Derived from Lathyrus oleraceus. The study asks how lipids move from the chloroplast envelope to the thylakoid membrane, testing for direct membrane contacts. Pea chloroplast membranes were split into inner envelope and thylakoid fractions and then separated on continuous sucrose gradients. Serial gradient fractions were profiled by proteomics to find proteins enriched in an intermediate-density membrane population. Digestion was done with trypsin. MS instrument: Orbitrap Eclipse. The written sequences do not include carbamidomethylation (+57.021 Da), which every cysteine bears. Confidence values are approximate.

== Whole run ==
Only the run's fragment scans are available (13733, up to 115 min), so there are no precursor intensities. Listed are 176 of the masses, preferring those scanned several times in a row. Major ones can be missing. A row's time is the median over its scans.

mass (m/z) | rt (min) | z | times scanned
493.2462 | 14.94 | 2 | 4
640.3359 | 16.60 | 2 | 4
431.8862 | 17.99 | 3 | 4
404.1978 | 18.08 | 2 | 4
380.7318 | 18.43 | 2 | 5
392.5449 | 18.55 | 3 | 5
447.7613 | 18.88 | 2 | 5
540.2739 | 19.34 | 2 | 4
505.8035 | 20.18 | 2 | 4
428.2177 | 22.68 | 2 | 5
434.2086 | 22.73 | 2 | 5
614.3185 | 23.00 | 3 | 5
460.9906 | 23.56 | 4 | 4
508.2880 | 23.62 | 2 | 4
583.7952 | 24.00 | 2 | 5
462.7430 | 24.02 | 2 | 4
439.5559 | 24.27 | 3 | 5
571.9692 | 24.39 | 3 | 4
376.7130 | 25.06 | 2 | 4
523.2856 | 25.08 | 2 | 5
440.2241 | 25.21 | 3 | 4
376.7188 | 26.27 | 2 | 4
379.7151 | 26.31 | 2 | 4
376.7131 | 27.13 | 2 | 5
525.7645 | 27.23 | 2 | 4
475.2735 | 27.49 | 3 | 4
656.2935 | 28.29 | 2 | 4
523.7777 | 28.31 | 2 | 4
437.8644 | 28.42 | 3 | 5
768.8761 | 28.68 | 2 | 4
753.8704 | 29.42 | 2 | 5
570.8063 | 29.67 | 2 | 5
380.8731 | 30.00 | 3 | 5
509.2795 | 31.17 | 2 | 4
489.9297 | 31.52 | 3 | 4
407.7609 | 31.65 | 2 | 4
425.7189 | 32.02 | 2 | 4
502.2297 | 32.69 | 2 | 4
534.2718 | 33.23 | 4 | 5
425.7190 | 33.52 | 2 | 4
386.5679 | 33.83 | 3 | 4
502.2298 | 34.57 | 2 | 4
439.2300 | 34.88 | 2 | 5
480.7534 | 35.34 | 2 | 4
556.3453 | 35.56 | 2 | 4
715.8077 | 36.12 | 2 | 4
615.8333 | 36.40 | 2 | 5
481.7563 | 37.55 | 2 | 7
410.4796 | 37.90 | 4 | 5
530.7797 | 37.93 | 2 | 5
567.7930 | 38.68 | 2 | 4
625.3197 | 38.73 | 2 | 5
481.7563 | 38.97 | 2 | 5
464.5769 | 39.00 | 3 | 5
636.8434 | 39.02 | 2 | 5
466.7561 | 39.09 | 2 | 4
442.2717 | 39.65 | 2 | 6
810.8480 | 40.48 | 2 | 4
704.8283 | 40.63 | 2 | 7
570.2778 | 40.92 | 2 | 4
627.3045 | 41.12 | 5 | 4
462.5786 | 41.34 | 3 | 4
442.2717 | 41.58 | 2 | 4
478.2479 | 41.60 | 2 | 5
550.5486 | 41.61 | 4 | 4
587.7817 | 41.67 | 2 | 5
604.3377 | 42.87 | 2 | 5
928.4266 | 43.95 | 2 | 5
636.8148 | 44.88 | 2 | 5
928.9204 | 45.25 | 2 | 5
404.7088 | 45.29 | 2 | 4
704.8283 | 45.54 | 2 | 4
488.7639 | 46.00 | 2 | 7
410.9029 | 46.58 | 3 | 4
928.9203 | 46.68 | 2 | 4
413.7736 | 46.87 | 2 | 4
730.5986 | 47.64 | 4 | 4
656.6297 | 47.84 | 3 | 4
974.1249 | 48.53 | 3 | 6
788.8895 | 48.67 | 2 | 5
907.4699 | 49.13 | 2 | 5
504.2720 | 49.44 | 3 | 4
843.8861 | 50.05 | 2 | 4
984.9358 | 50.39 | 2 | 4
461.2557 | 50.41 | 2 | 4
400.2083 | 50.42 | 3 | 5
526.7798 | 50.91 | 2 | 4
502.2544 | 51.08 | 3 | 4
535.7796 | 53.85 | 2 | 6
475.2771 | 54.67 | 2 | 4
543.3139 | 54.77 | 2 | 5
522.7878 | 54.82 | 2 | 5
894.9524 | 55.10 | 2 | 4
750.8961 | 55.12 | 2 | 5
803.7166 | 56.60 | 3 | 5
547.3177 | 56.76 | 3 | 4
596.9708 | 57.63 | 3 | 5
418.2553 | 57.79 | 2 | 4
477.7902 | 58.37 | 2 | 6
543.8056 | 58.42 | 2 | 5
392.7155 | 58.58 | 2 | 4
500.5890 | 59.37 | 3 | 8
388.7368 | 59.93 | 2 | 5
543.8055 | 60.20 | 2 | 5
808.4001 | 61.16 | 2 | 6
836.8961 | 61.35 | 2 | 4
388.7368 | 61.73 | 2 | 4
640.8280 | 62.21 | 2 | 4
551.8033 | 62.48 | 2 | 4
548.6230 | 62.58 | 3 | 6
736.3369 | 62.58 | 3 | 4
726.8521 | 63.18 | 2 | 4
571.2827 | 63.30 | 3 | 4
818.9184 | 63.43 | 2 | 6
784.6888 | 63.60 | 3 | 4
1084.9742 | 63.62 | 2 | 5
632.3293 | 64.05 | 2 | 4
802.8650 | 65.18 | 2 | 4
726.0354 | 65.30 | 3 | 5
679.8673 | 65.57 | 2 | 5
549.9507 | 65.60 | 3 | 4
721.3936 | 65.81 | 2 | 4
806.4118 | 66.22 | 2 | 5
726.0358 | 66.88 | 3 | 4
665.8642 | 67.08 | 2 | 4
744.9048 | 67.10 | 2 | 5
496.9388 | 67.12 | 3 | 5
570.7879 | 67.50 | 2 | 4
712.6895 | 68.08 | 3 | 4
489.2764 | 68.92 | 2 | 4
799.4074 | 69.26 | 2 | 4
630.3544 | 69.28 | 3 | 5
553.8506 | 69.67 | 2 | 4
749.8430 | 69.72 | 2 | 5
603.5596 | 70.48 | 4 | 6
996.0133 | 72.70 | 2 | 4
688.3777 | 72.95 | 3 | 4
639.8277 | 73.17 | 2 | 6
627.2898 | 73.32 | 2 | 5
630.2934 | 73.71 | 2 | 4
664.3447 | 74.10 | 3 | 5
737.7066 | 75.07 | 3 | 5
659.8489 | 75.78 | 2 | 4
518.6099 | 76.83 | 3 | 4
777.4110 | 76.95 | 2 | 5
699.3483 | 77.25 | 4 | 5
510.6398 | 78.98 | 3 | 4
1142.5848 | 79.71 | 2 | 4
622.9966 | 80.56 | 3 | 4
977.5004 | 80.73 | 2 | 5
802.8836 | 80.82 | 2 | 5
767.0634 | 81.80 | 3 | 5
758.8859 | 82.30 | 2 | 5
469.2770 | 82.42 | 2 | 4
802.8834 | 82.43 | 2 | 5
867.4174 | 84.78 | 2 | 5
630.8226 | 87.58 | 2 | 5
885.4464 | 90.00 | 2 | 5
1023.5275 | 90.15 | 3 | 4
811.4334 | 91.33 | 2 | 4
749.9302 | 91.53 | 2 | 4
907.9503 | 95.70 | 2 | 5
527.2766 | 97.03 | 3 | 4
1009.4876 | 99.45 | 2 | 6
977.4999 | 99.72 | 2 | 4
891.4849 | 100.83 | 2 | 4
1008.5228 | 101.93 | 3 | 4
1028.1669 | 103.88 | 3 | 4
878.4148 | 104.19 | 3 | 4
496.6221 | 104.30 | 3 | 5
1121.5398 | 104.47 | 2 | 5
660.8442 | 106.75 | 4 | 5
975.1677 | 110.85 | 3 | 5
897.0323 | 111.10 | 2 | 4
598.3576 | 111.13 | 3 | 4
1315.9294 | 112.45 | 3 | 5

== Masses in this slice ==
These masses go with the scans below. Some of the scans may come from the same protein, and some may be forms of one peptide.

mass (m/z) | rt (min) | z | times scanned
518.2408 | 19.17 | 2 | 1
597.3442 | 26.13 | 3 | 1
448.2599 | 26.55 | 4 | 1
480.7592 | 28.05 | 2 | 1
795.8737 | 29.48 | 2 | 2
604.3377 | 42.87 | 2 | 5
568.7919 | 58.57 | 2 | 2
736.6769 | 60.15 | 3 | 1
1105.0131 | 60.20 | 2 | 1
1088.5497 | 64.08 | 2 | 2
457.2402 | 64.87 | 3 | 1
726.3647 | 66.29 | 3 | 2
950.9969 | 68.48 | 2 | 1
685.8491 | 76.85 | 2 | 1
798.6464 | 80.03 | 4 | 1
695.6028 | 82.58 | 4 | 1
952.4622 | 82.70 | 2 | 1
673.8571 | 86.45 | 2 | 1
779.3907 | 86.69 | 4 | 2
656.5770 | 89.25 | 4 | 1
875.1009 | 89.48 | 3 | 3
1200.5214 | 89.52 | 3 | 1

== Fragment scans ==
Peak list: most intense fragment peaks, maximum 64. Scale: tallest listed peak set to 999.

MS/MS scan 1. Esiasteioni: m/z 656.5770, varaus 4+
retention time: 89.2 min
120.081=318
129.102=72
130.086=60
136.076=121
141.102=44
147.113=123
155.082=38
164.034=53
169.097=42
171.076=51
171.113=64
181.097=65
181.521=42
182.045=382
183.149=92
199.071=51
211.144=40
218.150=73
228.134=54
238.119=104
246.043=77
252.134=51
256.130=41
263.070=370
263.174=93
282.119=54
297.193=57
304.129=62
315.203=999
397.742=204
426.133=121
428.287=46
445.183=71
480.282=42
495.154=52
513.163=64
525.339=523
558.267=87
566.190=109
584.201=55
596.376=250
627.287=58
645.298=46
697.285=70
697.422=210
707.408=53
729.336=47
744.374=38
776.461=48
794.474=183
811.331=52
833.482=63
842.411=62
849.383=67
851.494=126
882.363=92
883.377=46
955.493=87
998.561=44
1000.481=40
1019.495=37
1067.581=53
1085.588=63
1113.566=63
Assignment: DM(ox)YSALNAVSGHYISFGPTAPIPAK
Estimated probability: 99%
Also possible: -
Protein: Photosystem II repair protein PSB27-H1, chloroplastic (KIW84_070972, A0A9D4VHL1)
Matched peaks: 120.081: imm(F) | 129.102: y1-H2O+ | 130.086: y1-NH3+ | 136.076: imm(Y) | 141.102: AP-CO internal | 147.113: y1+ | 155.082: GP internal | 169.097: AP internal | 171.113: AV internal | 183.149: PI-CO internal | 199.071: b2-CH4SO+ | 211.144: PI internal | 218.150: y2+ | 228.134: LN internal | 238.119: GPT-H2O internal | 256.130: GPT internal | 263.070: b2+ | 263.174: y5++ | 282.119: SGH internal | 297.193: y3-H2O+ | 315.203: y3+ | 397.742: y8++ | 426.133: b3+ | 428.287: y4+ | 445.183: SGHY internal | 480.282: PTAPI internal | 495.154: b4-H2O+ | 513.163: b4+ | 525.339: y5+ | 566.190: b5-H2O+ | 584.201: b5+ | 596.376: y6+ | 697.285: b6+ | 697.422: y7+ | 776.461: y8-H2O+ | 794.474: y8+ | 811.331: b7+ | 833.482: y9-H2O+ | 851.494: y9+ | 882.363: b8+ | 955.493: y19-NH3++ | 998.561: y10+ | 1067.581: y11-H2O+ | 1085.588: y11+

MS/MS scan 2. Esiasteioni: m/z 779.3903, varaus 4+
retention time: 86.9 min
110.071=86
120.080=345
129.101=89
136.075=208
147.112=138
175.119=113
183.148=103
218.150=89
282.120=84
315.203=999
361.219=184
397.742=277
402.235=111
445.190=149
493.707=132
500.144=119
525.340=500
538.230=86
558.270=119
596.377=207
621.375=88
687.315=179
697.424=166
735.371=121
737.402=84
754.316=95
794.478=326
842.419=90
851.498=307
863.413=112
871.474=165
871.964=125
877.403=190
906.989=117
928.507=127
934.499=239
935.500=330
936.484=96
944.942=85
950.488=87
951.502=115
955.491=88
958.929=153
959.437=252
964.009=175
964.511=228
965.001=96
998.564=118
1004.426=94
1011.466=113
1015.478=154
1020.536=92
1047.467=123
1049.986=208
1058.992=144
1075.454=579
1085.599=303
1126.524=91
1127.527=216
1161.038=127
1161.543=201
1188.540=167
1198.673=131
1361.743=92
Against scan 1, the neutral mass is about 491.25 Da heavier. Shared peaks include scan 1's y5+, y6+, y7+, y8+, y8++, y9+, y10+ and y11+. Shifted by that mass: that scan's b2+ to 754.316 (b6+ here), b4+ to 1004.426 (b8+ here), b5+ to 1075.454 (b9+ here), b6+ to 1188.540 (b10+ here).
Assignment: TSFRDM(ox)YSALNAVSGHYISFGPTAPIPAK
Estimated probability: 99%
Also possible: -
Protein: Photosystem II repair protein PSB27-H1, chloroplastic (KIW84_070972, A0A9D4VHL1)
Matched peaks: 110.071: imm(H) | 120.080: imm(F) | 129.101: y1-H2O+ | 136.075: imm(Y) | 147.112: y1+ | 218.150: y2+ | 282.120: SGH internal | 315.203: y3+ | 397.742: y8++ | 493.707: b8-H2O++ | 525.340: y5+ | 538.230: b9++ | 596.377: y6+ | 687.315: b12++ | 697.424: y7+ | 754.316: b6+ | 794.478: y8+ | 851.498: y9+ | 871.474: y17++ | 877.403: b16++ | 906.989: y18++ | 955.491: y19-NH3++ | 958.929: b17++ | 959.437: b17++ isotope | 964.009: y19++ | 964.511: y19++ isotope | 998.564: y10+ | 1004.426: b8+ | 1015.478: b18++ | 1049.986: b19-H2O++ | 1058.992: b19++ | 1075.454: b9+ | 1085.599: y11+ | 1161.038: b21++ | 1161.543: b21++ isotope | 1188.540: b10+ | 1198.673: y12+ | 1361.743: y13+

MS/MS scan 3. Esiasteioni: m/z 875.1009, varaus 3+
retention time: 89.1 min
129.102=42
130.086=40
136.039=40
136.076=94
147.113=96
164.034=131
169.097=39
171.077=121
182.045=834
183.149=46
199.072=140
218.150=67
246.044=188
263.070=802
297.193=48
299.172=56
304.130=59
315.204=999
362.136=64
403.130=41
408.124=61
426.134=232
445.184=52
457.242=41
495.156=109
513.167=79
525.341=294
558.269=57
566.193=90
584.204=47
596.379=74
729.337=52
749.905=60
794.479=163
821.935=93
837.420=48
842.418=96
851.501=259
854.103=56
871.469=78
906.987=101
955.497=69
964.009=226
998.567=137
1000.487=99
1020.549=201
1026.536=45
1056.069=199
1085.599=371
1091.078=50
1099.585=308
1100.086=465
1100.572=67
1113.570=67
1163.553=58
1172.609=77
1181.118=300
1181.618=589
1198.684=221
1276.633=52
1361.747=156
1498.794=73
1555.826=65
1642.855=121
Same neutral mass as scan 1, at another charge and at about the same time. The peaks in common include scan 1's y2+, y3+, y5+, y6+, y8+, y9+, y10+ and y11+.
Assignment: DM(ox)YSALNAVSGHYISFGPTAPIPAK
Estimated probability: 99%
Also possible: -
Protein: Photosystem II repair protein PSB27-H1, chloroplastic (KIW84_070972, A0A9D4VHL1)
Matched peaks: 129.102: y1-H2O+ | 130.086: y1-NH3+ | 136.076: imm(Y) | 147.113: y1+ | 169.097: AP internal | 199.072: b2-CH4SO+ | 218.150: y2+ | 263.070: b2+ | 297.193: y3-H2O+ | 299.172: ALN internal | 315.204: y3+ | 362.136: b3-CH4SO+ | 408.124: b3-H2O+ | 426.134: b3+ | 445.184: SGHY internal | 495.156: b4-H2O+ | 513.167: b4+ | 525.341: y5+ | 566.193: b5-H2O+ | 584.204: b5+ | 596.379: y6+ | 749.905: y14++ | 794.479: y8+ | 821.935: y16++ | 851.501: y9+ | 871.469: y17++ | 906.987: y18++ | 955.497: y19-NH3++ | 964.009: y19++ | 998.567: y10+ | 1020.549: y20++ | 1056.069: y21++ | 1085.599: y11+ | 1091.078: y22-NH3++ | 1099.585: y22++ | 1100.086: y22++ isotope | 1172.609: y23-NH3++ | 1181.118: y23++ | 1181.618: y23++ isotope | 1198.684: y12+ | 1361.747: y13+ | 1555.826: y15+ | 1642.855: y16+

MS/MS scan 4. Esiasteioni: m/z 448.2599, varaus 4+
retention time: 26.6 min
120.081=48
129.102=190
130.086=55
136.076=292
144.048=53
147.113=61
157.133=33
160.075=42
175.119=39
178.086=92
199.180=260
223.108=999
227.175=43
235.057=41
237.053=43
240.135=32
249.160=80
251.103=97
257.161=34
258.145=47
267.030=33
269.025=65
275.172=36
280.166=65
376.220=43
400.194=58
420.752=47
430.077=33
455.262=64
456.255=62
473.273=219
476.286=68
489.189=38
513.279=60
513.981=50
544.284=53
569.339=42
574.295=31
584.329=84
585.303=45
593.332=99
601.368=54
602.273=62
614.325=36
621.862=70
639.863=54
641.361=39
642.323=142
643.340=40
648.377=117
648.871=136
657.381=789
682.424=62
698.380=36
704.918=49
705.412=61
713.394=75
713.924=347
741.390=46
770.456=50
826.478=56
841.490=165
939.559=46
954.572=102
Assignment: SYLIAIRDEKKPTQK
Estimated probability: 99%
Also possible: -
Protein: Photosystem I reaction center subunit III (KIW84_014646, A0A9D5BNZ7)
Matched peaks: 129.102: y1-H2O+ | 130.086: y1-NH3+ | 136.076: imm(Y) | 147.113: y1+ | 199.180: LI-CO internal | 223.108: a2+ | 227.175: LI internal | 251.103: b2+ | 257.161: y2-H2O+ | 258.145: y2-NH3+ | 275.172: y2+ | 376.220: y3+ | 420.752: y7-H2O++ | 455.262: y4-H2O+ | 456.255: AIRD internal | 473.273: y4+ | 476.286: y12+++ | 513.981: y13+++ | 601.368: y5+ | 621.862: y10++ | 648.377: y11-H2O++ | 648.871: y11-NH3++ | 657.381: y11++ | 704.918: y12-H2O++ | 705.412: y12-NH3++ | 713.924: y12++

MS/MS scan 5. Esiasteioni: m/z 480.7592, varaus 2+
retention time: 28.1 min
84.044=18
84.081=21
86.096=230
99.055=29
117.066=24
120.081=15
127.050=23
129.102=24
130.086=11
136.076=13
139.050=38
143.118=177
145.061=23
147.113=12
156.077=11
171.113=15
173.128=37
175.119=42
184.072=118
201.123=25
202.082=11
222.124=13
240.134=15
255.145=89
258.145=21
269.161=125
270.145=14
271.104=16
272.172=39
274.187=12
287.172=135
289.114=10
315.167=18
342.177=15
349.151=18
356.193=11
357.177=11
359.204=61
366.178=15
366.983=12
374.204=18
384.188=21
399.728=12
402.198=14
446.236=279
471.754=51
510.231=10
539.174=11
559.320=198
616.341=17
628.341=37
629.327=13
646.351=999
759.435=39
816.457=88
Assignment: GSGISLSSPR
Estimated probability: 99%
Also possible: -
Protein: CGL160/ATPI domain-containing protein (KIW84_074385, A0A9D4VS79)
Matched peaks: 86.096: imm(L/I) | 117.066: a2+ | 127.050: b2-H2O+ | 143.118: GI-CO internal | 145.061: b2+ | 171.113: GI internal | 173.128: IS-CO internal | 175.119: y1+ | 184.072: b3-H2O+ | 201.123: IS internal | 202.082: b3+ | 240.134: SGI-H2O internal | 255.145: y2-NH3+ | 258.145: SGI internal | 272.172: y2+ | 287.172: a4+ | 315.167: b4+ | 342.177: y3-NH3+ | 359.204: y3+ | 374.204: a5+ | 384.188: b5-H2O+ | 399.728: y8-H2O++ | 402.198: b5+ | 446.236: y4+ | 471.754: prec-H2O++ | 559.320: y5+ | 628.341: y6-H2O+ | 629.327: y6-NH3+ | 646.351: y6+ | 759.435: y7+ | 816.457: y8+

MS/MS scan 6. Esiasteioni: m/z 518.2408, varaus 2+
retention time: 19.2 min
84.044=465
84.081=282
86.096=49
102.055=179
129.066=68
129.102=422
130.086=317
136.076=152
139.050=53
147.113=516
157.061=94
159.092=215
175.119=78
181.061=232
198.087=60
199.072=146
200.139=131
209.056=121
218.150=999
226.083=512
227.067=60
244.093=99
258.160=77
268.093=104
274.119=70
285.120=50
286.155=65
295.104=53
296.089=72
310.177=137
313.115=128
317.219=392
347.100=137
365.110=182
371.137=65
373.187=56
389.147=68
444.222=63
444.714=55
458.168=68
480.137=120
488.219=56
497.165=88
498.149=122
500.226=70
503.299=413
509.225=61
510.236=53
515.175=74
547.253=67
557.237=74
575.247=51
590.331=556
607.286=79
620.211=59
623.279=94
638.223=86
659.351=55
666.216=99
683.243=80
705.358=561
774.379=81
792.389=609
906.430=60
Assignment: ENSN(deam)SWVAK
Estimated probability: 99%
Also possible: -
Protein: Photosystem II repair protein PSB27-H1, chloroplastic (KIW84_070972, A0A9D4VHL1)
Matched peaks: 84.044: imm(E-H2O) | 84.081: imm(K-NH3) | 102.055: a1+ | 129.102: y1-H2O+ | 130.086: y1-NH3+ | 147.113: y1+ | 159.092: imm(W) | 200.139: y2-H2O+ | 218.150: y2+ | 226.083: b2-H2O+ | 227.067: b2-NH3+ | 244.093: b2+ | 258.160: WV-CO internal | 274.119: SW internal | 286.155: WV internal | 313.115: b3-H2O+ | 317.219: y3+ | 371.137: N(deam)SW-H2O internal | 373.187: SWV internal | 389.147: N(deam)SW internal | 444.222: SWVA internal | 444.714: y8-H2O++ | 488.219: N(deam)SWV internal | 503.299: y4+ | 515.175: b5-H2O+ | 590.331: y5+ | 705.358: y6+ | 774.379: y7-H2O+ | 792.389: y7+ | 906.430: y8+

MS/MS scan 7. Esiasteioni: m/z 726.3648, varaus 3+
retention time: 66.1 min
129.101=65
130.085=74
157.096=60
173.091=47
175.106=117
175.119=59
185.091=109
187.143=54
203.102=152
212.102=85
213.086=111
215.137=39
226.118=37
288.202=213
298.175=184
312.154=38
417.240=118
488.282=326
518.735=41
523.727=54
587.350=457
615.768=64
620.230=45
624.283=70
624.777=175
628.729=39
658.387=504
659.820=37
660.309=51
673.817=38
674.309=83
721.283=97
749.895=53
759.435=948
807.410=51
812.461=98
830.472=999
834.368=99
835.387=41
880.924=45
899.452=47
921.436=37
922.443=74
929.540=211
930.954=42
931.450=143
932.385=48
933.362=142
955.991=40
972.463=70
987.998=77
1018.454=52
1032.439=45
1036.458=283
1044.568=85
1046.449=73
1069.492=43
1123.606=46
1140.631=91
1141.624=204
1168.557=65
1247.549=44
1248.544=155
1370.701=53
Assignment: TTITM(ox)DKNDPN(deam)VATAVAELR
Estimated probability: 99%
Also possible: -
Protein: Photosystem II repair protein PSB27-H1, chloroplastic (KIW84_070972, A0A9D4VHL1)
Matched peaks: 173.091: AT internal | 175.106: a2+ | 175.119: y1+ | 185.091: b2-H2O+ | 187.143: TI-CO internal | 203.102: b2+ | 213.086: DP internal | 215.137: TI internal | 288.202: y2+ | 298.175: b3-H2O+ | 312.154: PN(deam)V internal | 417.240: b4+ | 488.282: y4+ | 518.735: b9++ | 587.350: y5+ | 615.768: b11-H2O++ | 624.777: b11++ | 658.387: y6+ | 674.309: b12++ | 749.895: y14++ | 759.435: y7+ | 807.410: y15++ | 812.461: y8-H2O+ | 830.472: y8+ | 880.924: b17++ | 899.452: y17-CH4SO++ | 921.436: b8+ | 922.443: y17-H2O++ | 929.540: y9+ | 931.450: y17++ | 955.991: y18-CH4SO++ | 972.463: b9-CH4SO+ | 987.998: y18++ | 1018.454: b9-H2O+ | 1036.458: b9+ | 1044.568: y10+ | 1123.606: y11-H2O+ | 1141.624: y11+ | 1248.544: b11+ | 1370.701: y13+

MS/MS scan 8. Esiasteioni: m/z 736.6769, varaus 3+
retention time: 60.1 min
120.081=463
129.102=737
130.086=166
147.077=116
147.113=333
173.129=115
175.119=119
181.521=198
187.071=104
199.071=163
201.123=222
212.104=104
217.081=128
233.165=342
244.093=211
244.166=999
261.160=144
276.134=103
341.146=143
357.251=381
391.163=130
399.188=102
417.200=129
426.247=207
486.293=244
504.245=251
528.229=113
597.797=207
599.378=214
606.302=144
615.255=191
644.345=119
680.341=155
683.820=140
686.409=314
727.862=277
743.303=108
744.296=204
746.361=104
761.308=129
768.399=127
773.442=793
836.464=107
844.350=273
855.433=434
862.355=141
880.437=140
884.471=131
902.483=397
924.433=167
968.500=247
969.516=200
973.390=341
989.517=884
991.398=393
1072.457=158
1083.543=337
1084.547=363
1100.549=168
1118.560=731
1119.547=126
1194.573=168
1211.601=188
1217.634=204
Assignment: SSGENSAGATEVESESSIELPK
Estimated probability: 99%
Also possible: -
Protein: NAD(P)H-quinone oxidoreductase subunit U, chloroplastic (KIW84_053025, A0A9D4WP75)
Matched peaks: 129.102: y1-H2O+ | 130.086: y1-NH3+ | 147.077: a2+ | 147.113: y1+ | 173.129: SI-CO internal | 187.071: GE internal | 199.071: ES-H2O internal | 201.123: SI internal | 217.081: ES internal | 244.093: EN internal | 244.166: y2+ | 357.251: y3+ | 417.200: ESSI internal | 486.293: y4+ | 599.378: y5+ | 686.409: y6+ | 743.303: b9-H2O+ | 761.308: b9+ | 773.442: y7+ | 844.350: b10-H2O+ | 862.355: b10+ | 884.471: y8-H2O+ | 902.483: y8+ | 973.390: b11-H2O+ | 989.517: y9+ | 991.398: b11+ | 1072.457: b12-H2O+ | 1100.549: y10-H2O+ | 1118.560: y10+ | 1217.634: y11+

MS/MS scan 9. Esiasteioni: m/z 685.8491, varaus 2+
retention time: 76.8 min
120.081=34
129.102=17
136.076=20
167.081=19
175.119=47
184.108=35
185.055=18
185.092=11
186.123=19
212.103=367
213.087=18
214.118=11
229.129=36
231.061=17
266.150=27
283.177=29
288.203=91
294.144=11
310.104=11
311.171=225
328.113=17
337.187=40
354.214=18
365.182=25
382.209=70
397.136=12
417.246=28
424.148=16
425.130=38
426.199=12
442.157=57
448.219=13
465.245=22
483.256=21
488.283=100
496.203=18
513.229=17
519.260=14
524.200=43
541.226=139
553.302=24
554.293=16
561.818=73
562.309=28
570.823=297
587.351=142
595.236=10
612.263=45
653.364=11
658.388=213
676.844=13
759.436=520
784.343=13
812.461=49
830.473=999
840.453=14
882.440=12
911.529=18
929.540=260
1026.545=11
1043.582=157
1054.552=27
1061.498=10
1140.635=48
Against scan 7, the neutral mass is about 806.39 Da lighter. Shared peaks include that scan's y1+, y2+, y4+, y5+, y6+, y7+, y8+ and y9+. Shifted by that mass: scan 7's b11+ to 442.157 (b4+ here).
Assignment: N(deam)DPNVATAVAELR
Estimated probability: 98%
Also possible: -
Protein: Photosystem II repair protein PSB27-H1, chloroplastic (KIW84_070972, A0A9D4VHL1)
Matched peaks: 175.119: y1+ | 184.108: PN-CO internal | 185.092: DP-CO internal | 186.123: NV-CO internal | 212.103: PN internal | 213.087: DP internal | 214.118: NV internal | 231.061: b2+ | 288.203: y2+ | 310.104: b3-H2O+ | 311.171: PNV internal | 328.113: b3+ | 382.209: PNVA internal | 417.246: y3+ | 424.148: b4-H2O+ | 425.130: b4-NH3+ | 426.199: DPNV internal | 442.157: b4+ | 483.256: PNVAT internal | 488.283: y4+ | 513.229: a5+ | 524.200: b5-NH3+ | 541.226: b5+ | 554.293: PNVATA internal | 561.818: y11-H2O++ | 562.309: y11-NH3++ | 570.823: y11++ | 587.351: y5+ | 595.236: b6-NH3+ | 612.263: b6+ | 658.388: y6+ | 676.844: prec-H2O++ | 759.436: y7+ | 784.343: b8+ | 812.461: y8-H2O+ | 830.473: y8+ | 911.529: y9-H2O+ | 929.540: y9+ | 1043.582: y10+ | 1140.635: y11+

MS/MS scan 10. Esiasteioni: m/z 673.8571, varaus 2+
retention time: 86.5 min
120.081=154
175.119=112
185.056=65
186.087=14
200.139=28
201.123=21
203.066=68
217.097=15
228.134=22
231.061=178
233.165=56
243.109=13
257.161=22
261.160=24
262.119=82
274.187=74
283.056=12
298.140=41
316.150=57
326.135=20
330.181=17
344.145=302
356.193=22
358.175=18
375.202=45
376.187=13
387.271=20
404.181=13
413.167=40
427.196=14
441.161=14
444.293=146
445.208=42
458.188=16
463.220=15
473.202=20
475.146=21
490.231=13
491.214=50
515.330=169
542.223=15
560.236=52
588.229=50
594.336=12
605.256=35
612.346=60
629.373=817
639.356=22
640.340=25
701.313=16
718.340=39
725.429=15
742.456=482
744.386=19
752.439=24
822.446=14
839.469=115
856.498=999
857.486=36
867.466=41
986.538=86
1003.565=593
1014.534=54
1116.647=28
Assignment: DDLFNINAGIVR
Estimated probability: 99%
Also possible: -
Protein: malate dehydrogenase (nemdh, O81609)
Matched peaks: 120.081: imm(F) | 175.119: y1+ | 186.087: NA internal | 200.139: NI-CO internal | 203.066: a2+ | 228.134: NI internal | 231.061: b2+ | 233.165: LF-CO internal | 243.109: NAG internal | 257.161: y2-NH3+ | 261.160: LF internal | 262.119: FN internal | 274.187: y2+ | 316.150: a3+ | 326.135: b3-H2O+ | 344.145: b3+ | 356.193: INAG internal | 375.202: LFN internal | 376.187: DLF internal | 387.271: y3+ | 444.293: y4+ | 463.220: a4+ | 473.202: b4-H2O+ | 490.231: DLFN internal | 491.214: b4+ | 515.330: y5+ | 588.229: b5-NH3+ | 605.256: b5+ | 612.346: y6-NH3+ | 629.373: y6+ | 701.313: b6-NH3+ | 718.340: b6+ | 725.429: y7-NH3+ | 742.456: y7+ | 839.469: y8-NH3+ | 856.498: y8+ | 986.538: y9-NH3+ | 1003.565: y9+ | 1116.647: y10+

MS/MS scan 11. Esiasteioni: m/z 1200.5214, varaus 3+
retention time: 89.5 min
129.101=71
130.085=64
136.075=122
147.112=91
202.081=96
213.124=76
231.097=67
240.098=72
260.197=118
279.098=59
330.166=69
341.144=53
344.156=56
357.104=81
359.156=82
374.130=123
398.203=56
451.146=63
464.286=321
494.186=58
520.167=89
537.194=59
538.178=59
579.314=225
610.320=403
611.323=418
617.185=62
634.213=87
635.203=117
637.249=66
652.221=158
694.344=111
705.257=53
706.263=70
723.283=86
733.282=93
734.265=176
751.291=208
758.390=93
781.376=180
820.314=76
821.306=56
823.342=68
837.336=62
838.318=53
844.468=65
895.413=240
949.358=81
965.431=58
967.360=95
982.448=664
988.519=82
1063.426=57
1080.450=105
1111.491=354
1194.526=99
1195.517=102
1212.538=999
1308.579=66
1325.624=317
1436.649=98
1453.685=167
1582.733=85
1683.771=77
Assignment: NSGDYDVSELTDNYSQQTEQITESNSDDGFLK
Estimated probability: 99%
Also possible: -
Protein: CGL160/ATPI domain-containing protein (KIW84_074385, A0A9D4VS79)
Matched peaks: 129.101: y1-H2O+ | 130.085: y1-NH3+ | 136.075: imm(Y) | 147.112: y1+ | 202.081: b2+ | 231.097: TE internal | 260.197: y2+ | 279.098: DY internal | 330.166: SEL internal | 341.144: QTE-H2O internal | 344.156: SQQ internal | 357.104: b4-NH3+ | 359.156: QTE internal | 374.130: b4+ | 451.146: GDYD internal | 464.286: y4+ | 494.186: TDNY internal | 520.167: b5-NH3+ | 537.194: b5+ | 579.314: y5+ | 634.213: b6-H2O+ | 652.221: b6+ | 694.344: y6+ | 733.282: b7-H2O+ | 734.265: b7-NH3+ | 751.291: b7+ | 781.376: y7+ | 820.314: b8-H2O+ | 838.318: b8+ | 895.413: y8+ | 949.358: b9-H2O+ | 965.431: y9-NH3+ | 967.360: b9+ | 982.448: y9+ | 1063.426: b10-NH3+ | 1080.450: b10+ | 1111.491: y10+ | 1194.526: prec-H2O+++ | 1195.517: y11-NH3+ | 1212.538: y11+ | 1325.624: y12+ | 1436.649: y13-NH3+ | 1453.685: y13+ | 1582.733: y14+ | 1683.771: y15+

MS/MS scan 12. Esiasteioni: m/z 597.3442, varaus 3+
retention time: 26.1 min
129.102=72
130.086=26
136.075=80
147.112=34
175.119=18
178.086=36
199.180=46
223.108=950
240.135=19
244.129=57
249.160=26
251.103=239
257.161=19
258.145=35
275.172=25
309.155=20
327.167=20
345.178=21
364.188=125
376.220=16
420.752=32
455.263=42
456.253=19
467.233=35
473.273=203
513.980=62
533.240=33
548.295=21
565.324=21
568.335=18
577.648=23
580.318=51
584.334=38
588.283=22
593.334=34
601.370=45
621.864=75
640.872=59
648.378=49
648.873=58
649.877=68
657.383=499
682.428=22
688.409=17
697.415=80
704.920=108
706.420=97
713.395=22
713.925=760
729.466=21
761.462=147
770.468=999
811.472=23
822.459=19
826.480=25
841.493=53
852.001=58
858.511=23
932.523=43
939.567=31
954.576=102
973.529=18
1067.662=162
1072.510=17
Same neutral mass as scan 4, at another charge and at about the same time. The peaks in common include scan 4's y2+, y3+, y4+, y5+, y10++, y11++, y12++ and y13+++.
Assignment: SYLIAIRDEKKPTQK
Estimated probability: 99%
Also possible: -
Protein: Photosystem I reaction center subunit III (KIW84_014646, A0A9D5BNZ7)
Matched peaks: 129.102: y1-H2O+ | 130.086: y1-NH3+ | 136.075: imm(Y) | 147.112: y1+ | 223.108: a2+ | 251.103: b2+ | 257.161: y2-H2O+ | 258.145: y2-NH3+ | 275.172: y2+ | 309.155: PTQ-H2O internal | 327.167: PTQ internal | 364.188: b3+ | 376.220: y3+ | 420.752: y7-H2O++ | 455.263: y4-H2O+ | 473.273: y4+ | 513.980: y13+++ | 565.324: y9++ | 568.335: y14+++ | 601.370: y5+ | 621.864: y10++ | 648.378: y11-H2O++ | 648.873: y11-NH3++ | 657.383: y11++ | 704.920: y12-H2O++ | 713.925: y12++ | 729.466: y6+ | 761.462: y13-H2O++ | 770.468: y13++ | 822.459: b14++ | 852.001: y14++ | 858.511: y7+ | 932.523: b8+ | 973.529: y8+

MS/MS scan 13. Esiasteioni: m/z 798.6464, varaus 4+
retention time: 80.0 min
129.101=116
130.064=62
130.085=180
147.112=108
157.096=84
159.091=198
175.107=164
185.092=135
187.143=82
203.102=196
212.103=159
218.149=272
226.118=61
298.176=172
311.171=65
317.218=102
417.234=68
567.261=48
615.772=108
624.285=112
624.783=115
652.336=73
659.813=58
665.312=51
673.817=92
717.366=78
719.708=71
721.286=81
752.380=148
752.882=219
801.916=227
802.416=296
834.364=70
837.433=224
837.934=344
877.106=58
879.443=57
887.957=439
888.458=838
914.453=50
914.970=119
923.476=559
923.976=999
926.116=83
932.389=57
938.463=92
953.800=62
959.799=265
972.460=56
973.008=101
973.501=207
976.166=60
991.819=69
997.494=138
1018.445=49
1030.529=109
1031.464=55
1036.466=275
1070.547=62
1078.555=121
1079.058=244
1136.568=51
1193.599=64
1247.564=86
Against scan 7, the neutral mass is about 1014.48 Da heavier. Recurring here: that scan's b2+, b4+ and b9+.
Assignment: TTITM(ox)DKNDPNVATAVAELRENSNSWVAK
Estimated probability: 99%
Also possible: -
Protein: Photosystem II repair protein PSB27-H1, chloroplastic (KIW84_070972, A0A9D4VHL1)
Matched peaks: 129.101: y1-H2O+ | 130.085: y1-NH3+ | 147.112: y1+ | 159.091: imm(W) | 175.107: a2+ | 185.092: b2-H2O+ | 203.102: b2+ | 212.103: PN internal | 218.149: y2+ | 298.176: b3-H2O+ | 311.171: PNV internal | 317.218: y3+ | 417.234: b4+ | 567.261: b10++ | 615.772: b11-NH3++ | 624.285: b11++ | 624.783: b11++ isotope | 652.336: y11++ | 673.817: b12++ | 752.380: y13++ | 752.882: y13++ isotope | 801.916: y14++ | 802.416: y14++ isotope | 837.433: y15++ | 837.934: y15++ isotope | 879.443: y16-NH3++ | 887.957: y16++ | 888.458: y16++ isotope | 914.970: y17-NH3++ | 923.476: y17++ | 923.976: y17++ isotope | 972.460: b9-CH4SO+ | 973.008: y18++ | 973.501: y18++ isotope | 1018.445: b9-H2O+ | 1036.466: b9+ | 1070.547: b20-H2O++ | 1078.555: y20++ | 1079.058: y20++ isotope | 1247.564: b11+

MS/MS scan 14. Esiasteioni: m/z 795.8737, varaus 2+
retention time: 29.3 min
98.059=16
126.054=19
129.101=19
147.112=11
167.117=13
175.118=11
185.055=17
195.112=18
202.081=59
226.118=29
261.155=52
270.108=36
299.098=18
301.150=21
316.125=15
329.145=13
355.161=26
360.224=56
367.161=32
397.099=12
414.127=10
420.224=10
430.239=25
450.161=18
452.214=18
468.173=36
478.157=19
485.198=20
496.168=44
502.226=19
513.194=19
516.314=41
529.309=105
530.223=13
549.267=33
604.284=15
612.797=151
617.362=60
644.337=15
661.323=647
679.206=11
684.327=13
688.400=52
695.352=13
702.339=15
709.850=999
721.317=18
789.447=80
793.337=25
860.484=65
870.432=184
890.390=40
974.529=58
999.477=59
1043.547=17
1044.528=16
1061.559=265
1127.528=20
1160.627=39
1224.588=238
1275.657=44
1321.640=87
Assignment: GDPPPQEPEDVGPTR
Estimated probability: 99%
Also possible: -
Protein: NAD(P)H-quinone oxidoreductase subunit U, chloroplastic (KIW84_053025, A0A9D4WP75)
Matched peaks: 167.117: PP-CO internal | 175.118: y1+ | 195.112: PP internal | 226.118: PQ internal | 270.108: b3+ | 355.161: PQE internal | 367.161: b4+ | 420.224: PPPQ internal | 430.239: y4+ | 452.214: PPQE internal | 529.309: y5+ | 549.267: PPPQE internal | 604.284: y11-NH3++ | 612.797: y11++ | 644.337: y6+ | 661.323: y12++ | 709.850: y13++ | 721.317: b7+ | 870.432: y8+ | 999.477: y9+ | 1127.528: y10+ | 1224.588: y11+ | 1321.640: y12+

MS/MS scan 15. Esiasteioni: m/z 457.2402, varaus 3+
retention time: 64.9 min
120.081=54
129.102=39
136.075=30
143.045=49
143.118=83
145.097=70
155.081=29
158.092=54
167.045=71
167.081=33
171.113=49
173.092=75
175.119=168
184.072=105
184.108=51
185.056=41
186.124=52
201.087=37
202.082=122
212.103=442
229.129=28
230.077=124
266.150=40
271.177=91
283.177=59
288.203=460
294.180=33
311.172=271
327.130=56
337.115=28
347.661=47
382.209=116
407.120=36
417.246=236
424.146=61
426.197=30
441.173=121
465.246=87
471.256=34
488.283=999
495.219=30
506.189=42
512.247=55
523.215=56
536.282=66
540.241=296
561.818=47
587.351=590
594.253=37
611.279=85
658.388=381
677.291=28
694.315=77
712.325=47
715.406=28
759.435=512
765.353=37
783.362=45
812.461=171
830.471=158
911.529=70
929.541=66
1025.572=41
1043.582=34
Against scan 9, the neutral mass is about 0.98 Da lighter. Shared peaks include that scan's y3+, y4+, y5+, y6+, y7+, y8+, y9+ and y10+. Shifted by that mass: that scan's b2+ to 230.077, b3+ to 327.130, b4+ to 441.173, b5+ to 540.241, b6+ to 611.279.
Assignment: NDPNVATAVAELR
Estimated probability: 99%
Also possible: -
Protein: Photosystem II repair protein PSB27-H1, chloroplastic (KIW84_070972, A0A9D4VHL1)
Matched peaks: 143.118: VA-CO internal | 145.097: AT-CO internal | 155.081: AT-H2O internal | 158.092: y1-NH3+ | 171.113: VA internal | 173.092: AT internal | 175.119: y1+ | 184.108: PN-CO internal | 201.087: AE internal | 202.082: a2+ | 212.103: PN internal | 230.077: b2+ | 271.177: y2-NH3+ | 288.203: y2+ | 294.180: y5++ | 311.172: PNV internal | 327.130: b3+ | 382.209: PNVA internal | 417.246: y3+ | 424.146: b4-NH3+ | 426.197: DPNV internal | 441.173: b4+ | 471.256: y4-NH3+ | 488.283: y4+ | 512.247: a5+ | 523.215: b5-NH3+ | 540.241: b5+ | 561.818: y11-H2O++ | 587.351: y5+ | 594.253: b6-NH3+ | 611.279: b6+ | 658.388: y6+ | 694.315: b7-H2O+ | 712.325: b7+ | 759.435: y7+ | 765.353: b8-H2O+ | 783.362: b8+ | 812.461: y8-H2O+ | 830.471: y8+ | 911.529: y9-H2O+ | 929.541: y9+ | 1025.572: y10-H2O+ | 1043.582: y10+

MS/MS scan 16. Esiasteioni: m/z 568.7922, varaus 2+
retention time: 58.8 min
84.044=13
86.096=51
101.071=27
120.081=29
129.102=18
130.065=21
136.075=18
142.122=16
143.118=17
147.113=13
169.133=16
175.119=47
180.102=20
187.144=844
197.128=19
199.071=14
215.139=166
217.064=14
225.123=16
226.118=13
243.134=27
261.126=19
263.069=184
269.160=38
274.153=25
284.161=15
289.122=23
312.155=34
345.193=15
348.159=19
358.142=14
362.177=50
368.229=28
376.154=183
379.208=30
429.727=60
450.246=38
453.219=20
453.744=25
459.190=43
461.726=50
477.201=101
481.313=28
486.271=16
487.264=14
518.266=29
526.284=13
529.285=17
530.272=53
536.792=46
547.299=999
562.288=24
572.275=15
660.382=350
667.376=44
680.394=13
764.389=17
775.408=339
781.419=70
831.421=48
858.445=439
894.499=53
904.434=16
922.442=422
Assignment: TIM(ox)DLPAGFR
Estimated probability: 99%
Also possible: -
Protein: Protein RETICULATA-RELATED 1, chloroplastic (KIW84_056920, A0A9D5ALS9)
Matched peaks: 86.096: imm(L/I) | 120.081: imm(F) | 175.119: y1+ | 187.144: a2+ | 197.128: b2-H2O+ | 215.139: b2+ | 226.118: PAG internal | 261.126: IM(ox) internal | 263.069: M(ox)D internal | 274.153: y5++ | 362.177: b3+ | 376.154: IM(ox)D internal | 379.208: y3+ | 429.727: y8-CH4SO++ | 450.246: y4+ | 459.190: b4-H2O+ | 461.726: y8++ | 477.201: b4+ | 486.271: y9-CH4SO++ | 518.266: y9++ | 526.284: b5-CH4SO+ | 530.272: y5-NH3+ | 536.792: prec-CH4SO++ | 547.299: y5+ | 572.275: b5-H2O+ | 660.382: y6+ | 775.408: y7+ | 858.445: y8-CH4SO+ | 904.434: y8-H2O+ | 922.442: y8+

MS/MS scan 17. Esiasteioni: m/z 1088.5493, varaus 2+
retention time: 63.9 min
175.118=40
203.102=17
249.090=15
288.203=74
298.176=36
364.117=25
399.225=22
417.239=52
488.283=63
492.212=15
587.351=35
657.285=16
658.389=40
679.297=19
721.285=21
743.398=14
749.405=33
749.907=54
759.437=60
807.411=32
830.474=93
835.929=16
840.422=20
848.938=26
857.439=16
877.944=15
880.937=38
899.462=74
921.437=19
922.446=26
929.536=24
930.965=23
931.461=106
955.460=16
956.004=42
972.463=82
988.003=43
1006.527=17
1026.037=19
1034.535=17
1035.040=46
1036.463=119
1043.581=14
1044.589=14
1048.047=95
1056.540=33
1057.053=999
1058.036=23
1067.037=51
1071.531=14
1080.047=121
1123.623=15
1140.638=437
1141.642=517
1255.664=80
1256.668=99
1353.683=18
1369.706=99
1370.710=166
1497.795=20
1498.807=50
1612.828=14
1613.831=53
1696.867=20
Compared with scan 7, this peptide measures about 0.99 Da lighter. Recurring here: that scan's y1+, y2+, y4+, y5+, y6+, y7+, y8+ and y9+. Shifted by that mass, divided by the ion's charge: scan 7's y10+ to 1043.581, y11+ to 1140.638, y13+ to 1369.706, y14++ to 749.405, y17++ to 930.965.
Assignment: TTITM(ox)DKNDPNVATAVAELR
Estimated probability: 99%
Also possible: -
Protein: Photosystem II repair protein PSB27-H1, chloroplastic (KIW84_070972, A0A9D4VHL1)
Matched peaks: 175.118: y1+ | 203.102: b2+ | 288.203: y2+ | 298.176: b3-H2O+ | 364.117: TM(ox)D internal | 399.225: b4-H2O+ | 417.239: b4+ | 488.283: y4+ | 492.212: TM(ox)DK internal | 587.351: y5+ | 658.389: y6+ | 679.297: b6+ | 743.398: b7-CH4SO+ | 749.405: y14++ | 749.907: y14++ isotope | 759.437: y7+ | 830.474: y8+ | 857.439: b8-CH4SO+ | 921.437: b8+ | 922.446: y17-NH3++ | 929.536: y9+ | 930.965: y17++ | 972.463: b9-CH4SO+ | 1036.463: b9+ | 1043.581: y10+ | 1044.589: y10+ isotope | 1080.047: prec-NH3++ | 1140.638: y11+ | 1141.642: y11+ isotope | 1255.664: y12+ | 1256.668: y12+ isotope | 1369.706: y13+ | 1497.795: y14+ | 1612.828: y15+

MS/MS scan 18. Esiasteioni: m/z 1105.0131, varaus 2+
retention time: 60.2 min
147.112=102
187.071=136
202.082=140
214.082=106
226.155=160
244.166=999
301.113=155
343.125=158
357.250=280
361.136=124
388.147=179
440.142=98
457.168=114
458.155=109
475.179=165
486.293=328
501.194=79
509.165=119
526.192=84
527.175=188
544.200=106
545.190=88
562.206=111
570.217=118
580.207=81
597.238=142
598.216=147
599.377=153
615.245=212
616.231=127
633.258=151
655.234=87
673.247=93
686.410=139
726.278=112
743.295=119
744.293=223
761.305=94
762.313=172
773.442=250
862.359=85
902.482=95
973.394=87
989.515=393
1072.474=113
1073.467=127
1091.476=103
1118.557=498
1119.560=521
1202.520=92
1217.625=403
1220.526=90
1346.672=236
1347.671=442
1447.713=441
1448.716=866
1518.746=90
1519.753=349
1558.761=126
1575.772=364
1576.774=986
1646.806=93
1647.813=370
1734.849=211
Assignment: SSGENSAGATEVESESSIELPK with an M+1 precursor
Estimated probability: 99%
Also possible: -
Protein: NAD(P)H-quinone oxidoreductase subunit U, chloroplastic (KIW84_053025, A0A9D4WP75)
Matched peaks: 147.112: y1+ | 187.071: GE internal | 202.082: NS internal | 214.082: b3-H2O+ | 226.155: y2-H2O+ | 244.166: y2+ | 301.113: GEN internal | 343.125: b4-H2O+ | 357.250: y3+ | 361.136: b4+ | 388.147: SGEN internal | 457.168: b5-H2O+ | 458.155: b5-NH3+ | 475.179: b5+ | 486.293: y4+ | 544.200: b6-H2O+ | 545.190: b6-NH3+ | 562.206: b6+ | 599.377: y5+ | 673.247: b8-NH3+ | 686.410: y6+ | 743.295: b9-H2O+ | 744.293: b9-H2O+ isotope | 761.305: b9+ | 762.313: b9+ isotope | 773.442: y7+ | 862.359: b10+ | 902.482: y8+ | 973.394: b11-H2O+ | 989.515: y9+ | 1118.557: y10+ | 1119.560: y10+ isotope | 1217.625: y11+ | 1346.672: y12+ | 1347.671: y12+ isotope | 1447.713: y13+ | 1448.716: y13+ isotope | 1518.746: y14+ | 1519.753: y14+ isotope | 1558.761: y15-NH3+ | 1575.772: y15+ | 1576.774: y15+ isotope | 1646.806: y16+ | 1647.813: y16+ isotope

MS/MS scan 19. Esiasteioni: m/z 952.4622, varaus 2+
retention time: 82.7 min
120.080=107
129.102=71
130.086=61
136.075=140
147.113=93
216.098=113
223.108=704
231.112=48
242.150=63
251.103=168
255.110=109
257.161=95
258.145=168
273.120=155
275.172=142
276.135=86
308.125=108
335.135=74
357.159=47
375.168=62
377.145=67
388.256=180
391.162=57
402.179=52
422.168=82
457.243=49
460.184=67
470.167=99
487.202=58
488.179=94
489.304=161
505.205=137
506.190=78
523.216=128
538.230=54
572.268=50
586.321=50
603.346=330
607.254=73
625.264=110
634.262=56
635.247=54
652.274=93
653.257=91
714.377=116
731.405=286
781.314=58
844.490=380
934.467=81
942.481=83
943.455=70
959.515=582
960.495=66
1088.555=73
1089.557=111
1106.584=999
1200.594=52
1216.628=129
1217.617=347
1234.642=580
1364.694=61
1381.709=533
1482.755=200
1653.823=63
Assignment: SYGNTFQFDLQNTLQK
Estimated probability: 99%
Also possible: -
Protein: Protein RETICULATA-RELATED 1, chloroplastic (KIW84_056920, A0A9D5ALS9)
Matched peaks: 120.080: imm(F) | 129.102: y1-H2O+ | 130.086: y1-NH3+ | 136.075: imm(Y) | 147.113: y1+ | 216.098: NT internal | 223.108: a2+ | 242.150: LQ internal | 251.103: b2+ | 255.110: GNT-H2O internal | 257.161: y2-H2O+ | 258.145: y2-NH3+ | 273.120: GNT internal | 275.172: y2+ | 276.135: FQ internal | 308.125: b3+ | 335.135: YGN internal | 388.256: y3+ | 391.162: QFD internal | 422.168: b4+ | 457.243: LQNT internal | 489.304: y4+ | 505.205: b5-H2O+ | 506.190: b5-NH3+ | 523.216: b5+ | 538.230: FQFD internal | 586.321: y5-NH3+ | 603.346: y5+ | 652.274: b6-H2O+ | 653.257: b6-NH3+ | 714.377: y6-NH3+ | 731.405: y6+ | 781.314: b7-NH3+ | 844.490: y7+ | 942.481: y8-NH3+ | 943.455: prec-H2O++ | 959.515: y8+ | 1089.557: y9-NH3+ | 1106.584: y9+ | 1216.628: y10-H2O+ | 1217.617: y10-NH3+ | 1234.642: y10+ | 1364.694: y11-NH3+ | 1381.709: y11+ | 1482.755: y12+ | 1653.823: y14+

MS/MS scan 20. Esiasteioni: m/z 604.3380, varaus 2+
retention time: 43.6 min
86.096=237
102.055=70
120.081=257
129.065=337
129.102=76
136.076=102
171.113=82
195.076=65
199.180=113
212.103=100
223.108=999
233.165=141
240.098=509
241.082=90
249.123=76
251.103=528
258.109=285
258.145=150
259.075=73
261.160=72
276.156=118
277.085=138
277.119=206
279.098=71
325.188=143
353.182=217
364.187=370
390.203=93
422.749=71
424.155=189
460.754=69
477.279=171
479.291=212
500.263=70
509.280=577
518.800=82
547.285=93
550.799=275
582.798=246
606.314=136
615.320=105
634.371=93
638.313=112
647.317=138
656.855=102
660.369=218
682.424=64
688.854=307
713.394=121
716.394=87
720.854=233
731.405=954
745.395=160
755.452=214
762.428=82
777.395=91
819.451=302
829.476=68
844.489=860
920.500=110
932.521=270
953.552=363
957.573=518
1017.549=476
Compared with scan 12, the neutral mass is about 582.35 Da lighter. Shared peaks include that scan's b2+, b3+ and b8+. Shifted by that mass, divided by the ion's charge: scan 12's y7+ to 276.156 (y2+ here), y12++ to 422.749 (y7++ here), y13++ to 479.291 (y8++ here).
Assignment: SYLIAIRDEK
Estimated probability: 99%
Also possible: -
Protein: Photosystem I reaction center subunit III (KIW84_014646, A0A9D5BNZ7)
Matched peaks: 86.096: imm(L/I) | 102.055: imm(E) | 129.102: y1-H2O+ | 136.076: imm(Y) | 223.108: a2+ | 251.103: b2+ | 258.145: y2-H2O+ | 276.156: y2+ | 364.187: b3+ | 422.749: y7++ | 479.291: y8++ | 547.285: y4+ | 660.369: y5+ | 713.394: y6-H2O+ | 731.405: y6+ | 844.489: y7+ | 932.521: b8+ | 957.573: y8+

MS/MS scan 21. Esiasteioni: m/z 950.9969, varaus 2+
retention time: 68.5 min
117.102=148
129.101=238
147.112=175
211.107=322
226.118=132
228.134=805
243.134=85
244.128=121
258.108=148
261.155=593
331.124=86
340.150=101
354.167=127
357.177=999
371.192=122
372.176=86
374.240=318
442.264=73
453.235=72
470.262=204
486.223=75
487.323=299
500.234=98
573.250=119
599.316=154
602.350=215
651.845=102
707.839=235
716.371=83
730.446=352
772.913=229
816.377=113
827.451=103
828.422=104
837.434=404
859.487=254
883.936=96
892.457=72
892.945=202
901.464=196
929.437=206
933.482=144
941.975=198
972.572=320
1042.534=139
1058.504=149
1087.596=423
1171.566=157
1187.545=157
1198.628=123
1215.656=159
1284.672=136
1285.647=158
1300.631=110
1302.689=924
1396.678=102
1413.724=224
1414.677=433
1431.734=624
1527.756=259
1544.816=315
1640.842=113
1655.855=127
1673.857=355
Assignment: VQELESQDLEKDILNK
Estimated probability: 99%
Also possible: -
Protein: NAD(P)H-quinone oxidoreductase subunit U, chloroplastic (KIW84_053025, A0A9D4WP75)
Matched peaks: 129.101: y1-H2O+ | 147.112: y1+ | 211.107: b2-NH3+ | 228.134: b2+ | 243.134: EL internal | 244.128: y2-NH3+ | 258.108: QE internal | 261.155: y2+ | 331.124: SQD internal | 340.150: b3-NH3+ | 354.167: ELE-H2O internal | 357.177: b3+ | 371.192: QEL internal | 372.176: ELE internal | 374.240: y3+ | 442.264: a4+ | 453.235: b4-NH3+ | 470.262: b4+ | 486.223: QDLE internal | 487.323: y4+ | 500.234: QELE internal | 602.350: y5+ | 651.845: y11++ | 707.839: b12++ | 716.371: y12++ | 730.446: y6+ | 772.913: y13++ | 828.422: y14-H2O++ | 837.434: y14++ | 859.487: y7+ | 892.457: y15-H2O++ | 892.945: y15-NH3++ | 901.464: y15++ | 972.572: y8+ | 1087.596: y9+ | 1198.628: y10-NH3+ | 1215.656: y10+ | 1284.672: y11-H2O+ | 1302.689: y11+ | 1413.724: y12-H2O+ | 1414.677: b12+ | 1431.734: y12+ | 1527.756: b13+ | 1544.816: y13+ | 1640.842: b14+ | 1655.855: y14-H2O+ | 1673.857: y14+

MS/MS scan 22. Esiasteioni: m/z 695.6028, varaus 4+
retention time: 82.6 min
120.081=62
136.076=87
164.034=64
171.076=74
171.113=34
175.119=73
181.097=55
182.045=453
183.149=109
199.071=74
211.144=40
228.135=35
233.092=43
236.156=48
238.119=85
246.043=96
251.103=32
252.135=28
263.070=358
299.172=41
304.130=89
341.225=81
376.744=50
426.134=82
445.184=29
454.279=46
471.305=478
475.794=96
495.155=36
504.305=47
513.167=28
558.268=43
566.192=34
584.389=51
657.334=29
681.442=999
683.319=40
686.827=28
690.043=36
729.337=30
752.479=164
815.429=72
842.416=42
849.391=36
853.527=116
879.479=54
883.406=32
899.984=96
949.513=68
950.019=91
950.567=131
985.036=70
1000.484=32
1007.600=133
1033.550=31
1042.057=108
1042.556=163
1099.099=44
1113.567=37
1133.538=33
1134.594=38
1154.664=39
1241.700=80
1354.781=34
Relative to scan 3, this peptide measures about 156.10 Da heavier. The peaks in common include that scan's b2+, b3+ and b4+. Moved by the same mass: scan 3's y3+ to 471.305 (y4+ here), y5+ to 681.442 (y6+ here), y6+ to 752.479 (y7+ here), y9+ to 1007.600 (y10+ here), y10+ to 1154.664 (y11+ here).
Assignment: DM(ox)YSALNAVSGHYISFGPTAPIPAKR
Estimated probability: 99%
Also possible: -
Protein: Photosystem II repair protein PSB27-H1, chloroplastic (KIW84_070972, A0A9D4VHL1)
Matched peaks: 120.081: imm(F) | 136.076: imm(Y) | 171.113: AV internal | 175.119: y1+ | 183.149: PI-CO internal | 199.071: b2-CH4SO+ | 211.144: PI internal | 228.135: LN internal | 233.092: YS-H2O internal | 236.156: y4++ | 251.103: YS internal | 263.070: b2+ | 299.172: ALN internal | 341.225: y6++ | 376.744: y7++ | 426.134: b3+ | 445.184: SGHY internal | 454.279: y4-NH3+ | 471.305: y4+ | 475.794: y9++ | 495.155: b4-H2O+ | 504.305: y10++ | 513.167: b4+ | 566.192: b5-H2O+ | 584.389: y5+ | 681.442: y6+ | 752.479: y7+ | 853.527: y8+ | 899.984: y17++ | 949.513: y18++ | 950.019: y18++ isotope | 985.036: y19++ | 1007.600: y10+ | 1033.550: y20-NH3++ | 1042.057: y20++ | 1042.556: y20++ isotope | 1154.664: y11+ | 1241.700: y12+ | 1354.781: y13+

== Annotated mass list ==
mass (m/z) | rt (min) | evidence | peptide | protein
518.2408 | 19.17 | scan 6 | ENSN(deam)SWVAK | Photosystem II repair protein PSB27-H1, chloroplastic (A0A9D4VHL1)
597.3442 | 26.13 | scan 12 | SYLIAIRDEKKPTQK | Photosystem I reaction center subunit III (A0A9D5BNZ7)
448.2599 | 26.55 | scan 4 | SYLIAIRDEKKPTQK | Photosystem I reaction center subunit III (A0A9D5BNZ7)
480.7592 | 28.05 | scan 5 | GSGISLSSPR | CGL160/ATPI domain-containing protein (A0A9D4VS79)
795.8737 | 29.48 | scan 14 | GDPPPQEPEDVGPTR | NAD(P)H-quinone oxidoreductase subunit U, chloroplastic (A0A9D4WP75)
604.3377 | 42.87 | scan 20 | SYLIAIRDEK | Photosystem I reaction center subunit III (A0A9D5BNZ7)
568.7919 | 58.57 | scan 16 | TIM(ox)DLPAGFR | Protein RETICULATA-RELATED 1, chloroplastic (A0A9D5ALS9)
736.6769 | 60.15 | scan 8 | SSGENSAGATEVESESSIELPK | NAD(P)H-quinone oxidoreductase subunit U, chloroplastic (A0A9D4WP75)
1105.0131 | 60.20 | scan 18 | SSGENSAGATEVESESSIELPK with an M+1 precursor | NAD(P)H-quinone oxidoreductase subunit U, chloroplastic (A0A9D4WP75)
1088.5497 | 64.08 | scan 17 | TTITM(ox)DKNDPNVATAVAELR | Photosystem II repair protein PSB27-H1, chloroplastic (A0A9D4VHL1)
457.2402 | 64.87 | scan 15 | NDPNVATAVAELR | Photosystem II repair protein PSB27-H1, chloroplastic (A0A9D4VHL1)
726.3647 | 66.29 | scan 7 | TTITM(ox)DKNDPN(deam)VATAVAELR | Photosystem II repair protein PSB27-H1, chloroplastic (A0A9D4VHL1)
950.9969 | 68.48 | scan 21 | VQELESQDLEKDILNK | NAD(P)H-quinone oxidoreductase subunit U, chloroplastic (A0A9D4WP75)
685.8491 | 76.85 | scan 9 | N(deam)DPNVATAVAELR | Photosystem II repair protein PSB27-H1, chloroplastic (A0A9D4VHL1)
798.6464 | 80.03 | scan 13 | TTITM(ox)DKNDPNVATAVAELRENSNSWVAK | Photosystem II repair protein PSB27-H1, chloroplastic (A0A9D4VHL1)
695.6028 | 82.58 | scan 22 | DM(ox)YSALNAVSGHYISFGPTAPIPAKR | Photosystem II repair protein PSB27-H1, chloroplastic (A0A9D4VHL1)
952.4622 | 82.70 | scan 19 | SYGNTFQFDLQNTLQK | Protein RETICULATA-RELATED 1, chloroplastic (A0A9D5ALS9)
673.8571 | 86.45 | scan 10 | DDLFNINAGIVR | nemdh
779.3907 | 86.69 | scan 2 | TSFRDM(ox)YSALNAVSGHYISFGPTAPIPAK | Photosystem II repair protein PSB27-H1, chloroplastic (A0A9D4VHL1)
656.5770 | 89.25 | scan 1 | DM(ox)YSALNAVSGHYISFGPTAPIPAK | Photosystem II repair protein PSB27-H1, chloroplastic (A0A9D4VHL1)
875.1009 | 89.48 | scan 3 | DM(ox)YSALNAVSGHYISFGPTAPIPAK | Photosystem II repair protein PSB27-H1, chloroplastic (A0A9D4VHL1)
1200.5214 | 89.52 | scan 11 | NSGDYDVSELTDNYSQQTEQITESNSDDGFLK | CGL160/ATPI domain-containing protein (A0A9D4VS79)

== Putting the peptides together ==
- Scans 1, 2, 3, 6, 7, 9, 13, 15, 17 and 22: 7 peptides of Photosystem II repair protein PSB27-H1, chloroplastic (KIW84_070972, A0A9D4VHL1). These scans cover residues 83-111 and 122-151 of its 170 residues.
- Scans 4, 12 and 20: 2 peptides of Photosystem I reaction center subunit III (KIW84_014646, A0A9D5BNZ7). These scans cover residues 206-220 of its 257 residues.
- Scans 5 and 11: 2 peptides of CGL160/ATPI domain-containing protein (KIW84_074385, A0A9D4VS79). These scans cover residues 93-124 and 253-262 of its 322 residues.
- Scans 8, 14, 18 and 21: 3 peptides of NAD(P)H-quinone oxidoreductase subunit U, chloroplastic (KIW84_053025, A0A9D4WP75). These scans cover residues 47-68, 116-131 and 179-193 of its 215 residues.
- Scans 16 and 19: 2 peptides of Protein RETICULATA-RELATED 1, chloroplastic (KIW84_056920, A0A9D5ALS9). These scans cover residues 188-197 and 305-320 of its 526 residues.